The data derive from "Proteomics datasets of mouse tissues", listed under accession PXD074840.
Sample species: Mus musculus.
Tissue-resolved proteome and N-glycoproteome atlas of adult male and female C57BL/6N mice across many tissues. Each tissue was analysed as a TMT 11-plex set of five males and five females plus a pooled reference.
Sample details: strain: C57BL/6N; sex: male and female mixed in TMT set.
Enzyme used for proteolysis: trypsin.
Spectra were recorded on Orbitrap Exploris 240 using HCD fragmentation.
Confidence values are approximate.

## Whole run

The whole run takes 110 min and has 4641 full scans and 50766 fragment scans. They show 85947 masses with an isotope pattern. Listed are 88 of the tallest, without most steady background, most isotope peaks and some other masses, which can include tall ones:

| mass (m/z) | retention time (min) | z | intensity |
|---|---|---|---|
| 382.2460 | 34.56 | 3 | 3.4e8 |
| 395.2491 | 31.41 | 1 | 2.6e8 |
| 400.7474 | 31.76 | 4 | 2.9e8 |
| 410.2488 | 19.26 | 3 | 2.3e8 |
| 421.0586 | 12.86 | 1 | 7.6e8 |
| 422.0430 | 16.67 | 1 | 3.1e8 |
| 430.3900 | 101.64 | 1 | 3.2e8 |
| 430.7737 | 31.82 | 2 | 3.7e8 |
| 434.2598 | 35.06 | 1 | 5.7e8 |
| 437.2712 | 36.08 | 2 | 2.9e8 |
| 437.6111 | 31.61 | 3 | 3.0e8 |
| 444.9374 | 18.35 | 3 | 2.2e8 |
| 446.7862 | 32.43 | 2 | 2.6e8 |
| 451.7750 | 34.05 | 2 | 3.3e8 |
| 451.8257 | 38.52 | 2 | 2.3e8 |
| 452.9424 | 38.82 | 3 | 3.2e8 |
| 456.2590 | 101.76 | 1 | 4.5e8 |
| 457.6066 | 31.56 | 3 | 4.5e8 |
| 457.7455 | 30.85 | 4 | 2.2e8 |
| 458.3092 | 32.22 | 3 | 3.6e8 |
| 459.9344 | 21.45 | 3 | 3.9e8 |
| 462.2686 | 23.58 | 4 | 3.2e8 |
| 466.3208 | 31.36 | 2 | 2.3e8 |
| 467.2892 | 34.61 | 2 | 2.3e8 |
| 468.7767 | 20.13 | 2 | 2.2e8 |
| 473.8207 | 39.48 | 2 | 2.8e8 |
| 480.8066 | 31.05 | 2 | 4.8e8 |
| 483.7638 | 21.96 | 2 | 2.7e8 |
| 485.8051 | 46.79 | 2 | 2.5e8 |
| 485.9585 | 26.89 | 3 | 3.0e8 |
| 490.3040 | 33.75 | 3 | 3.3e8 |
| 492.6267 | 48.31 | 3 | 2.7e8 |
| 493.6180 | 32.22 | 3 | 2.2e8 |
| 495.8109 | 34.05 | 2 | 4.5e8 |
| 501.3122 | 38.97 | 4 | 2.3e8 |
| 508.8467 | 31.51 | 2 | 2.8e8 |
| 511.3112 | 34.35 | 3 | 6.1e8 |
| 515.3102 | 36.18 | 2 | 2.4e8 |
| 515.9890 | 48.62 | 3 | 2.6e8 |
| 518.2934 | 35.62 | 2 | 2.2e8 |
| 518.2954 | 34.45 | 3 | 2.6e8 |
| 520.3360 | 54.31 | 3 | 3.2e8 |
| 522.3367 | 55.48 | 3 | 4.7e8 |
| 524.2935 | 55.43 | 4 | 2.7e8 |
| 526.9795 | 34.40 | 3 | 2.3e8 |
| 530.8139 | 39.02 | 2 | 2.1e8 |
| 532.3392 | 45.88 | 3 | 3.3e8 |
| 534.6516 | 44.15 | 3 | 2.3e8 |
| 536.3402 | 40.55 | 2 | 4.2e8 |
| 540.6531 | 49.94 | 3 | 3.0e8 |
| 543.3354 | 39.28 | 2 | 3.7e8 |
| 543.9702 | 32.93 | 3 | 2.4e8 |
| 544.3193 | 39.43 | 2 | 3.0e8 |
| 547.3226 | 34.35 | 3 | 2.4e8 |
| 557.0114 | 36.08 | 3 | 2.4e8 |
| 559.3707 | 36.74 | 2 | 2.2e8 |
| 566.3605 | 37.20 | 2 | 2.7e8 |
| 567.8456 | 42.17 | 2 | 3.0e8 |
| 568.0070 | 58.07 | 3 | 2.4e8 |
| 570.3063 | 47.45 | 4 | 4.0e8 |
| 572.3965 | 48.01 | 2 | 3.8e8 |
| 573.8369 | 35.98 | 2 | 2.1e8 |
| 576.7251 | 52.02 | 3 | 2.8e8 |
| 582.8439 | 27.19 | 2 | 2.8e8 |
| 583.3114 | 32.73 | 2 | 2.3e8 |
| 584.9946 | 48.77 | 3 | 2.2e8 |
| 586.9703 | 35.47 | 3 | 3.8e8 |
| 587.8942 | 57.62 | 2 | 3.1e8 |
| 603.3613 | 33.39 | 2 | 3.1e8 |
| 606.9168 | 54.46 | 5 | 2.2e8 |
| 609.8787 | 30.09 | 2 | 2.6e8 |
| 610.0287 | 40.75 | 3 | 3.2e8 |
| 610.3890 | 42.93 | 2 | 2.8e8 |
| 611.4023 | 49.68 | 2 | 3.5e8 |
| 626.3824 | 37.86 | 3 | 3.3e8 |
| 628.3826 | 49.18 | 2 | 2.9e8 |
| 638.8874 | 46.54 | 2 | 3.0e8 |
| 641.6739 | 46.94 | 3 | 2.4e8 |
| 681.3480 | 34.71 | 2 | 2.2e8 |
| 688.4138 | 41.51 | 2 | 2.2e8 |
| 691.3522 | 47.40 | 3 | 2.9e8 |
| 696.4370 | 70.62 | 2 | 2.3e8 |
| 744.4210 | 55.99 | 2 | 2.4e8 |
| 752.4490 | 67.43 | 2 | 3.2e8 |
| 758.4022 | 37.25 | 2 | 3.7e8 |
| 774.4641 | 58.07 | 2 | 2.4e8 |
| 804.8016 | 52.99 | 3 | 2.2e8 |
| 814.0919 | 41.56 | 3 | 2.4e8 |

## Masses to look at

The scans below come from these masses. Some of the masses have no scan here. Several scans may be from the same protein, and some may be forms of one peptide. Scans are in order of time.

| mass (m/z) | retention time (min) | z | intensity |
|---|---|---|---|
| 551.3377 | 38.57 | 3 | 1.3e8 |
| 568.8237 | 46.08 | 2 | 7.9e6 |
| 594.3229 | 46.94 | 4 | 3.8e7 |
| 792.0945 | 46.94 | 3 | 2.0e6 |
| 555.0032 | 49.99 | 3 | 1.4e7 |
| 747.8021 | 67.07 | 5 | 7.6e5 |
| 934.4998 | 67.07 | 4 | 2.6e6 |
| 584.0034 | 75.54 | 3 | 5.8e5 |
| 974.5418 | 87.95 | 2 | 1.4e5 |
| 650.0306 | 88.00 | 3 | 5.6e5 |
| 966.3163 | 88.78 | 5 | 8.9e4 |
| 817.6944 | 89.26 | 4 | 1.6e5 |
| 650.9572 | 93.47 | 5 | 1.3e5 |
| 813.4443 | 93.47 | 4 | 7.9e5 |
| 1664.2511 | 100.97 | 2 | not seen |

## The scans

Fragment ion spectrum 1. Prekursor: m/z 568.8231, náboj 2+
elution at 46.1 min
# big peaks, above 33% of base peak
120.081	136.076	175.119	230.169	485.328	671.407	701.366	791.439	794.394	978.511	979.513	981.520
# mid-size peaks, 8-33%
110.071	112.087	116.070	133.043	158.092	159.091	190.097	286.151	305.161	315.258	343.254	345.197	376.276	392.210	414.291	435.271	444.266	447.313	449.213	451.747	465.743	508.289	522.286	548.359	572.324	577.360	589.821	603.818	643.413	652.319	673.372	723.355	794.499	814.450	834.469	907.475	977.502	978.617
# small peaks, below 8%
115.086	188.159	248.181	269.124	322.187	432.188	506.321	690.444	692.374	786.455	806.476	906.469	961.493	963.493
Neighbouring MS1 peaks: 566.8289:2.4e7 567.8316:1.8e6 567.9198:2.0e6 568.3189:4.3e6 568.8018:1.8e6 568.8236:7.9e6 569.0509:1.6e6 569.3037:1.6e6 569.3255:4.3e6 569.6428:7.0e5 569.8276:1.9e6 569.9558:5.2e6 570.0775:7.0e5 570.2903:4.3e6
Candidates, best first:
1. [TMT6plex]-LAAWYQR: 99%
Source protein: Glutathione S-transferase theta-1 (Gstt1, Q64471)
Annotation: imm R-NH3 at 112.087, imm Y at 136.076, y1-NH3 at 158.092, imm W at 159.091, y1 at 175.119, cleaved tag at 230.169, y2-NH3 at 286.151, a1 at 315.258, b1 at 343.254, b2 at 414.291, y3-NH3 at 449.213, b3 at 485.328, a4 at 643.413, y4 at 652.319, b4 at 671.407, y5 at 723.355, y6 at 794.394, a5 at 806.476, b5 at 834.469

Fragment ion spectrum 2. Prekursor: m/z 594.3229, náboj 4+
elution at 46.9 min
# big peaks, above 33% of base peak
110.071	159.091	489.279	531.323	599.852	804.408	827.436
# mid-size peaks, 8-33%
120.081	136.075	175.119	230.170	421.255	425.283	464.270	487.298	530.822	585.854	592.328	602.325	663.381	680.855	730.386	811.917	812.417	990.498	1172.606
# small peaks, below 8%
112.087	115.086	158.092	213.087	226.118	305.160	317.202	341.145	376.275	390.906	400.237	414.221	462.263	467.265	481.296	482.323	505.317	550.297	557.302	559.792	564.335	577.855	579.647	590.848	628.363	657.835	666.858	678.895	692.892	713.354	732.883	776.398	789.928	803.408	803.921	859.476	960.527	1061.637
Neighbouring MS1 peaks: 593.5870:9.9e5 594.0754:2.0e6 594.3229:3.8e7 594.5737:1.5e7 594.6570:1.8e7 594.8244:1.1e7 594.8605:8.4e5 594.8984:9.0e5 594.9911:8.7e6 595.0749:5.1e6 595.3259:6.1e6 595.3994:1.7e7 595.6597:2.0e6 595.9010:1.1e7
Candidates, best first:
1. [TMT6plex]-YK[TMT6plex]VPDHWYPQDLQAR: 99%
Source protein: Glutathione S-transferase theta-1 (Gstt1, Q64471)
Annotation: imm H at 110.071, imm R-NH3 at 112.087, imm Y at 136.075, y1-NH3 at 158.092, imm W at 159.091, y1 at 175.119, int PD at 213.087, int PQ at 226.118, cleaved tag at 230.170, int PQD at 341.145, b6+++ at 400.237, y7++ at 414.221, b3++ at 425.283, b7+++ at 462.263, y4 at 487.298, b5++ at 531.323, b6-H2O++ at 590.848, b6++ at 599.852, y5 at 602.325, b7++ at 692.892, y6-NH3 at 713.354, y6 at 730.386, y7 at 827.436, y8 at 990.498, b5 at 1061.637

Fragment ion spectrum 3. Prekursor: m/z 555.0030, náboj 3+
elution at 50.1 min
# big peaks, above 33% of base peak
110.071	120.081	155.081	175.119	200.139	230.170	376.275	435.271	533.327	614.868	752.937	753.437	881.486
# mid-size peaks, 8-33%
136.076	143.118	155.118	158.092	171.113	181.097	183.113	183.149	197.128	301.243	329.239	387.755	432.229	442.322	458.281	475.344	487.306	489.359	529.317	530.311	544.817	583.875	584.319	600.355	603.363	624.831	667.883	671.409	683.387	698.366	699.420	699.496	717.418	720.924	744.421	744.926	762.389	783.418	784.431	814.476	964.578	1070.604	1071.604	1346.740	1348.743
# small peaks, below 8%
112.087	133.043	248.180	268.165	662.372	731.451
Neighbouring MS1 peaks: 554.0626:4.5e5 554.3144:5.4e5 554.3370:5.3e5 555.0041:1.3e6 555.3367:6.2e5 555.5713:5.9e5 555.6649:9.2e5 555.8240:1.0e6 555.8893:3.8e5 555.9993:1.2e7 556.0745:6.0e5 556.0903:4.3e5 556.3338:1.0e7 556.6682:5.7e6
Candidates, best first:
1. [TMT6plex]-VEAAVGK[TMT6plex]DLFR: 99%
Source protein: Glutathione S-transferase theta-1 (Gstt1, Q64471)
Annotation: imm R-NH3 at 112.087, imm F at 120.081, y1-NH3 at 158.092, y1 at 175.119, cleaved tag at 230.170, a1 at 301.243, b1 at 329.239, y3 at 435.271, b2 at 458.281, b3 at 529.317, int GK[TMT6plex]D at 530.311, b4 at 600.355, y9++ at 603.363, b8++ at 614.868, y10++ at 667.883, b9++ at 671.409, b5 at 699.420, y6 at 964.578

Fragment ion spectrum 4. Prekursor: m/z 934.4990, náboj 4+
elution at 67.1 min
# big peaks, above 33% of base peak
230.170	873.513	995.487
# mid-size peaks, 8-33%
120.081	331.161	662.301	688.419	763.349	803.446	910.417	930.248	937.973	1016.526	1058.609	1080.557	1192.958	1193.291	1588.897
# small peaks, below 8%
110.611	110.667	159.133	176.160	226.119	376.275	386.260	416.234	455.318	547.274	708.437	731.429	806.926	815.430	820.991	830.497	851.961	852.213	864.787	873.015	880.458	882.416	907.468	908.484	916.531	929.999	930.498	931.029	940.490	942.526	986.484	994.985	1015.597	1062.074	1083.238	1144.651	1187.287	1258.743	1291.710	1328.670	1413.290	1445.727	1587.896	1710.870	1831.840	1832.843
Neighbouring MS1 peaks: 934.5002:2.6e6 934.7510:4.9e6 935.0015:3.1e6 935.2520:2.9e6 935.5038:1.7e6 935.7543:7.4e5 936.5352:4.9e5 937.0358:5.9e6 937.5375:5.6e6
Candidates, best first:
1. [TMT6plex]-GEMDTFPTFK[TMT6plex]FDDPK[TMT6plex]FEVIDK[TMT6plex]PQS: 99%
Source protein: ATP synthase peripheral stalk subunit F6, mitochondrial (Atp5pf, P97450)
Annotation: imm F at 120.081, int PQ at 226.119, cleaved tag at 230.170, y3 at 331.161, b2 at 416.234, int PK[TMT6plex] at 455.318, b3 at 547.274, b4 at 662.301, y4 at 688.419, int PK[TMT6plex]FE at 731.429, b5 at 763.349, y5 at 803.446, b10++ at 806.926, b15+++ at 815.430, int PK[TMT6plex]FEV at 830.497, y11++ at 873.513, b11++ at 880.458, a6 at 882.416, b17+++ at 907.468, b6 at 910.417, y6 at 916.531, precursor-H2O++++ at 929.999, precursor-NH3++++ at 930.248, precursor-NH3++++ iso1 at 930.498, y12++ at 931.029, b12++ at 937.973, b18+++ at 940.490, y18+++ at 942.526, b13-H2O++ at 986.484, b13++ at 995.487, y7 at 1015.597, b20+++ at 1016.526, y14++ at 1062.074, y8 at 1144.651, y9 at 1291.710, y18++ at 1413.290

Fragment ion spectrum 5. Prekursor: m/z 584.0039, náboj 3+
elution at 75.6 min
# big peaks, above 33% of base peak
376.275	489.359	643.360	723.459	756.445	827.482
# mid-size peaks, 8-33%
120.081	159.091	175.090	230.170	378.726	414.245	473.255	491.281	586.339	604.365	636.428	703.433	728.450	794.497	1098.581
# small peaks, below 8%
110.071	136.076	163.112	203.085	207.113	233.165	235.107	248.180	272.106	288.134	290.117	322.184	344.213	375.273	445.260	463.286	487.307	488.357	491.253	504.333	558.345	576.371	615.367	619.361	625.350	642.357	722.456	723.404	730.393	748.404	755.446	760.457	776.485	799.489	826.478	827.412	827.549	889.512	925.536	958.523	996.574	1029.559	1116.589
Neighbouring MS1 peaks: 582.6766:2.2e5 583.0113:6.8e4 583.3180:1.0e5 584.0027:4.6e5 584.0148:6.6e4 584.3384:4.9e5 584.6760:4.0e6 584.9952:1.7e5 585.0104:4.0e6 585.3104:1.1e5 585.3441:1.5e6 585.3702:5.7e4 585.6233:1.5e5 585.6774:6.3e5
Candidates, best first:
1. [TMT6plex]-NFIVWLEDQK[TMT6plex]: 99%
Source protein: RNA transcription, translation and transport factor protein (RTRAF, Q9CQE8)
Annotation: imm F at 120.081, imm W at 159.091, cleaved tag at 230.170, b1 at 344.213, y1 at 376.275, a2 at 463.286, y2-NH3 at 487.307, b2 at 491.281, y2 at 504.333, a3 at 576.371, b3 at 604.365, y3 at 619.361, b4 at 703.433, y4-H2O at 730.393, y4 at 748.404, b5 at 889.512, y6-H2O at 1029.559

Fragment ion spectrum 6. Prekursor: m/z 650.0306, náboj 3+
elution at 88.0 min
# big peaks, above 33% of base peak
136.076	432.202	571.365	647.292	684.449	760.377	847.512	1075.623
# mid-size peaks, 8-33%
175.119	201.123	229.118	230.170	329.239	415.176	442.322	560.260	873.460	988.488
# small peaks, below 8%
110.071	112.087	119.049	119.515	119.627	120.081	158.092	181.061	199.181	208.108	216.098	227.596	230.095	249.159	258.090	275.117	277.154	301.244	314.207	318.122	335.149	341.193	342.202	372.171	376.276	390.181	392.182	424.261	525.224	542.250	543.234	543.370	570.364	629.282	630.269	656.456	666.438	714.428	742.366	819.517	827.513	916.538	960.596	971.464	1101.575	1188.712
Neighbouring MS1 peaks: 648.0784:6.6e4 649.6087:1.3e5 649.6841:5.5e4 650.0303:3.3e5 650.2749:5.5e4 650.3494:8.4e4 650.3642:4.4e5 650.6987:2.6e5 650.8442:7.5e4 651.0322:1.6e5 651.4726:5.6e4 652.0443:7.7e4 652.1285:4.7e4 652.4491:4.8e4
Candidates, best first:
1. [TMT6plex]-VLELYLDLLSQPC[Carbamidomethyl]R: 99%
Source protein: Glutathione S-transferase theta-1 (Gstt1, Q64471)
Annotation: imm R-NH3 at 112.087, imm Y at 136.076, y1-NH3 at 158.092, y1 at 175.119, int LS at 201.123, int SQ at 216.098, int LD at 229.118, int PC[Carbamidomethyl]-CO at 230.095, cleaved tag at 230.170, int LY-CO at 249.159, int PC[Carbamidomethyl] at 258.090, int LY at 277.154, a1 at 301.244, int LLS at 314.207, y2-NH3 at 318.122, b1 at 329.239, y2 at 335.149, int LDL at 342.202, int YLD at 392.182, y3-NH3 at 415.176, y3 at 432.202, b2 at 442.322, y4-H2O at 542.250, y4-NH3 at 543.234, a3 at 543.370, y4 at 560.260, b3 at 571.365, y5-H2O at 629.282, y5-NH3 at 630.269, y5 at 647.292, a4 at 656.456, b4-H2O at 666.438, b4 at 684.449, y6-H2O at 742.366, y6 at 760.377, a5 at 819.517, b5 at 847.512, y7 at 873.460, b6 at 960.596, y8-NH3 at 971.464, y8 at 988.488, b7 at 1075.623, y9 at 1101.575, b8 at 1188.712

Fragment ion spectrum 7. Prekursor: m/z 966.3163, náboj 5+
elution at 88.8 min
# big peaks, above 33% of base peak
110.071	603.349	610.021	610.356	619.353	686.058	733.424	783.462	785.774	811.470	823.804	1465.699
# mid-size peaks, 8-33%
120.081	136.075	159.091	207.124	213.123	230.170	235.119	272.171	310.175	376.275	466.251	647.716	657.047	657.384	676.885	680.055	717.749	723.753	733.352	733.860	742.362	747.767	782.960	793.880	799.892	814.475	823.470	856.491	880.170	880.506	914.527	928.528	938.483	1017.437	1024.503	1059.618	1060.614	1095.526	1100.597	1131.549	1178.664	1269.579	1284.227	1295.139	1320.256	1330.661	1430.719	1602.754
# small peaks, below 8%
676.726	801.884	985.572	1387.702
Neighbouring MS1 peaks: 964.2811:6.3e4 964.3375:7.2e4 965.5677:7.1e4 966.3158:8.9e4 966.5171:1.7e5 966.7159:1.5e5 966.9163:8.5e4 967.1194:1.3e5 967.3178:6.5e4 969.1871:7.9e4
Candidates, best first:
1. [TMT6plex]-FLQDK[TMT6plex]DFLVGPHISLADLVAITELMHPVGGGC[Carbamidomethyl]PVFEGHPR: 99%
Source protein: Glutathione S-transferase theta-1 (Gstt1, Q64471)
Annotation: imm H at 110.071, imm F at 120.081, int PH-CO at 207.124, cleaved tag at 230.170, int PH at 235.119, y2 at 272.171, y4 at 466.251, b6++ at 603.349, b12+++ at 619.353, b13+++ at 657.047, b13+++ iso1 at 657.384, b7++ at 676.885, b14+++ at 686.058, b15+++ at 723.753, y14++ at 733.352, b8++ at 733.424, y14++ iso1 at 733.860, y6 at 742.362, b9++ at 782.960, b9++ iso1 at 783.462, b17+++ at 785.774, y15++ at 801.884, b10++ at 811.470, b18+++ at 823.470, b18+++ iso1 at 823.804, b19+++ at 856.491, b20+++ at 880.170, b20+++ iso1 at 880.506, b12++ at 928.528, y8 at 938.483, y20++ at 1095.526, y12 at 1269.579, b19++ at 1284.227, y14 at 1465.699, y15 at 1602.754

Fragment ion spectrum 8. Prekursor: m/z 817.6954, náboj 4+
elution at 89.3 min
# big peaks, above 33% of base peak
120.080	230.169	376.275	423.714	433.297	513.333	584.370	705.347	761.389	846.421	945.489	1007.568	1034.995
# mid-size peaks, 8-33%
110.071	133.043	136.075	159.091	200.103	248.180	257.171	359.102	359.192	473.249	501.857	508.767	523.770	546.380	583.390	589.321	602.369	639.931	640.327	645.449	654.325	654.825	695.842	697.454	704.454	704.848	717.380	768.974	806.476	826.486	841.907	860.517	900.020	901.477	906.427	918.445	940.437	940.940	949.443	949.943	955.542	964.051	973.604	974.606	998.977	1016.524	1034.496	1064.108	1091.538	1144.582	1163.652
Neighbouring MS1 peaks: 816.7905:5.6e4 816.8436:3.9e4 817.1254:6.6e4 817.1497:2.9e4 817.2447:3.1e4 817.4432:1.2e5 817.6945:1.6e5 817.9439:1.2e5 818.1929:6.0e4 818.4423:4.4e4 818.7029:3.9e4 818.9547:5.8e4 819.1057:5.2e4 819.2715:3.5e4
Candidates, best first:
1. [TMT6plex]-RVPAM[Oxidation]MDGGFTLC[Carbamidomethyl]ESVAILLYLAHK[TMT6plex] at M+1: 50%
2. [TMT6plex]-RVPAMM[Oxidation]DGGFTLC[Carbamidomethyl]ESVAILLYLAHK[TMT6plex] at M+1: 45%
The doubt is over which residue is modified.
Source protein: Glutathione S-transferase theta-1 (Gstt1, Q64471)
Annotation for the leading candidate: imm H at 110.071, imm F at 120.080, imm C(cam) at 133.043, imm Y at 136.075, cleaved tag at 230.169, y2++ at 257.171, y1 at 376.275, y2 at 513.333, b7++ at 523.770, y3 at 584.370, b10++ at 654.325, b10++ iso1 at 654.825, b11-H2O++ at 695.842, y4 at 697.454, b11++ at 704.848, b11++ iso1 at 705.347, b12++ at 761.389, y5 at 860.517, b15-H2O++ at 940.437, b15-H2O++ iso1 at 940.940, b15++ at 949.443, b15++ iso1 at 949.943, y6 at 973.604, y6 iso1 at 974.606, b16++ at 998.977, b17++ at 1034.496, b17++ iso1 at 1034.995

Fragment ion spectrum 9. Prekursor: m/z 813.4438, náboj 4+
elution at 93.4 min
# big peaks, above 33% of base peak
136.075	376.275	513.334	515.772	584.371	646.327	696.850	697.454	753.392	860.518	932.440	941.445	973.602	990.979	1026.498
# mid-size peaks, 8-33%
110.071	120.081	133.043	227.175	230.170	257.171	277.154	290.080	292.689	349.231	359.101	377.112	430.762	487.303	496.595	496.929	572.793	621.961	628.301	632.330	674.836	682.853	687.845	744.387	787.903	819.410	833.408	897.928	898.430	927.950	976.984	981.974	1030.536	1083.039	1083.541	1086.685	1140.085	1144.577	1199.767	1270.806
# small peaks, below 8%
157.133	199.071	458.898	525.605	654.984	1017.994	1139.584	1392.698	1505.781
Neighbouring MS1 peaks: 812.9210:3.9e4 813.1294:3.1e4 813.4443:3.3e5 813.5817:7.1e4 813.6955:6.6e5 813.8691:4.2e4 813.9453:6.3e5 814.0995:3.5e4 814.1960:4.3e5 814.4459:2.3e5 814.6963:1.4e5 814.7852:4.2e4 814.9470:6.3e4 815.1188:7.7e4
Candidates, best first:
1. [TMT6plex]-RVPAMMDGGFTLC[Carbamidomethyl]ESVAILLYLAHK[TMT6plex]: 99%
Source protein: Glutathione S-transferase theta-1 (Gstt1, Q64471)
Annotation: imm H at 110.071, imm F at 120.081, imm C(cam) at 133.043, imm Y at 136.075, int IL at 227.175, cleaved tag at 230.170, y2++ at 257.171, int LY at 277.154, int C[Carbamidomethyl]E at 290.080, y3++ at 292.689, y4++ at 349.231, int C[Carbamidomethyl]ES-H2O at 359.101, y1 at 376.275, int C[Carbamidomethyl]ES at 377.112, y5++ at 430.762, y6++ at 487.303, y2 at 513.334, b7++ at 515.772, b9++ at 572.793, y3 at 584.371, b10++ at 646.327, b11-H2O++ at 687.845, b11++ at 696.850, y4 at 697.454, b12-H2O++ at 744.387, b12++ at 753.392, b13++ at 833.408, y5 at 860.518, b14++ at 897.928, b14++ iso1 at 898.430, b15-H2O++ at 932.440, b15++ at 941.445, y6 at 973.602, b16-H2O++ at 981.974, b16++ at 990.979, b17++ at 1026.498, b7 at 1030.536, b18++ at 1083.039, b18++ iso1 at 1083.541, y7 at 1086.685, b19++ at 1139.584, b19++ iso1 at 1140.085, b9 at 1144.577, y8 at 1199.767, y9 at 1270.806, b11 at 1392.698, b12 at 1505.781

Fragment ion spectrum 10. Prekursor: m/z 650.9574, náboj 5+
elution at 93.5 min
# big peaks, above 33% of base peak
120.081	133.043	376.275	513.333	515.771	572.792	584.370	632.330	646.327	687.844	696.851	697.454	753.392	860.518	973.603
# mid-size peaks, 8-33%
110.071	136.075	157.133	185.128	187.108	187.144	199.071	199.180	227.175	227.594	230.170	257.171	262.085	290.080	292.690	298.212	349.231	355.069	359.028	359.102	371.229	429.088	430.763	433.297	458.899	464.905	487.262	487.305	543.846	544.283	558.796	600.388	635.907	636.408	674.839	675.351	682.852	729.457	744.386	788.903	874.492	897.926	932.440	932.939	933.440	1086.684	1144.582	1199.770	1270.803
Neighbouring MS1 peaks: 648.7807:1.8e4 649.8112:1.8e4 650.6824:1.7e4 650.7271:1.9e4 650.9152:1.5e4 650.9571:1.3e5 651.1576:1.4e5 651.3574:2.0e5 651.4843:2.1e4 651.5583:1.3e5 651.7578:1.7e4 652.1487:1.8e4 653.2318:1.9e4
The same neutral mass as scan 9, at another charge and at about the same time. The peaks in common include scan 9's y4++, y5, y5++, y6, y6++, y7, y8 and y9.
Candidates, best first:
1. [TMT6plex]-RVPAMMDGGFTLC[Carbamidomethyl]ESVAILLYLAHK[TMT6plex]: 99%
Source protein: Glutathione S-transferase theta-1 (Gstt1, Q64471)
Annotation: imm H at 110.071, imm F at 120.081, imm C(cam) at 133.043, imm Y at 136.075, int AI-CO at 157.133, int AI at 185.128, int SV at 187.108, int IL-CO at 199.180, int IL at 227.175, cleaved tag at 230.170, y2++ at 257.171, int C[Carbamidomethyl]E-CO at 262.085, int C[Carbamidomethyl]E at 290.080, y3++ at 292.690, int AIL at 298.212, y4++ at 349.231, int SVAI at 371.229, y1 at 376.275, y5++ at 430.763, y6++ at 487.305, y2 at 513.333, b7++ at 515.771, y7++ at 543.846, b8++ at 544.283, b9++ at 572.792, y3 at 584.370, y8++ at 600.388, y9++ at 635.907, b4-NH3 at 636.408, b10++ at 646.327, b11-H2O++ at 687.844, b11++ at 696.851, y4 at 697.454, b12-H2O++ at 744.386, b12++ at 753.392, y5 at 860.518, b14++ at 897.926, b15-H2O++ at 932.440, b15-NH3++ at 932.939, b15-NH3++ iso1 at 933.440, y6 at 973.603, y7 at 1086.684, b9 at 1144.582, y8 at 1199.770, y9 at 1270.803

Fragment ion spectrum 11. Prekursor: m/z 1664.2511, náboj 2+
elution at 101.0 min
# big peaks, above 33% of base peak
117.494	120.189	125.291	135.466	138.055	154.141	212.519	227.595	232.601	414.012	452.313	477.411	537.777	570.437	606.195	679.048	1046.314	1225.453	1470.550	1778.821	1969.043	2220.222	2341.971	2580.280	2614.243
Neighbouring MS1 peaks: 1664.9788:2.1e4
Candidates, best first: no confident match

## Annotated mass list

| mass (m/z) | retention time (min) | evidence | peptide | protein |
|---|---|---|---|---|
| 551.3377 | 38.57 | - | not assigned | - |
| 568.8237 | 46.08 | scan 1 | [TMT6plex]-LAAWYQR | Gstt1 |
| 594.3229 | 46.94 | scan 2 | [TMT6plex]-YK[TMT6plex]VPDHWYPQDLQAR | Gstt1 |
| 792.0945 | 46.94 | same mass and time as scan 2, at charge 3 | [TMT6plex]-YK[TMT6plex]VPDHWYPQDLQAR | Gstt1 |
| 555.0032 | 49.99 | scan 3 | [TMT6plex]-VEAAVGK[TMT6plex]DLFR | Gstt1 |
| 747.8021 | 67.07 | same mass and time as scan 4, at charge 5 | [TMT6plex]-GEMDTFPTFK[TMT6plex]FDDPK[TMT6plex]FEVIDK[TMT6plex]PQS | Atp5pf |
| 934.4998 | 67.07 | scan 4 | [TMT6plex]-GEMDTFPTFK[TMT6plex]FDDPK[TMT6plex]FEVIDK[TMT6plex]PQS | Atp5pf |
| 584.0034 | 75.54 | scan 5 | [TMT6plex]-NFIVWLEDQK[TMT6plex] | RTRAF |
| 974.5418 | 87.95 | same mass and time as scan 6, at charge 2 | [TMT6plex]-VLELYLDLLSQPC[Carbamidomethyl]R | Gstt1 |
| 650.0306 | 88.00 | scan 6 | [TMT6plex]-VLELYLDLLSQPC[Carbamidomethyl]R | Gstt1 |
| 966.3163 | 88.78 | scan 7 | [TMT6plex]-FLQDK[TMT6plex]DFLVGPHISLADLVAITELMHPVGGGC[Carbamidomethyl]PVFEGHPR | Gstt1 |
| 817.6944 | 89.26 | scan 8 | [TMT6plex]-RVPAM[Oxidation]MDGGFTLC[Carbamidomethyl]ESVAILLYLAHK[TMT6plex] at M+1 (site uncertain) | Gstt1 |
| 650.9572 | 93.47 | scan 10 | [TMT6plex]-RVPAMMDGGFTLC[Carbamidomethyl]ESVAILLYLAHK[TMT6plex] | Gstt1 |
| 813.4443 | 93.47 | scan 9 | [TMT6plex]-RVPAMMDGGFTLC[Carbamidomethyl]ESVAILLYLAHK[TMT6plex] | Gstt1 |
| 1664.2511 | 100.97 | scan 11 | not assigned | - |

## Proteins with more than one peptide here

- Scans 1, 2, 3, 6, 7, 8, 9 and 10: 6 peptides of Glutathione S-transferase theta-1 (Gstt1, Q64471). These scans cover residues 2-15, 53-92 and 151-208 of its 240 residues.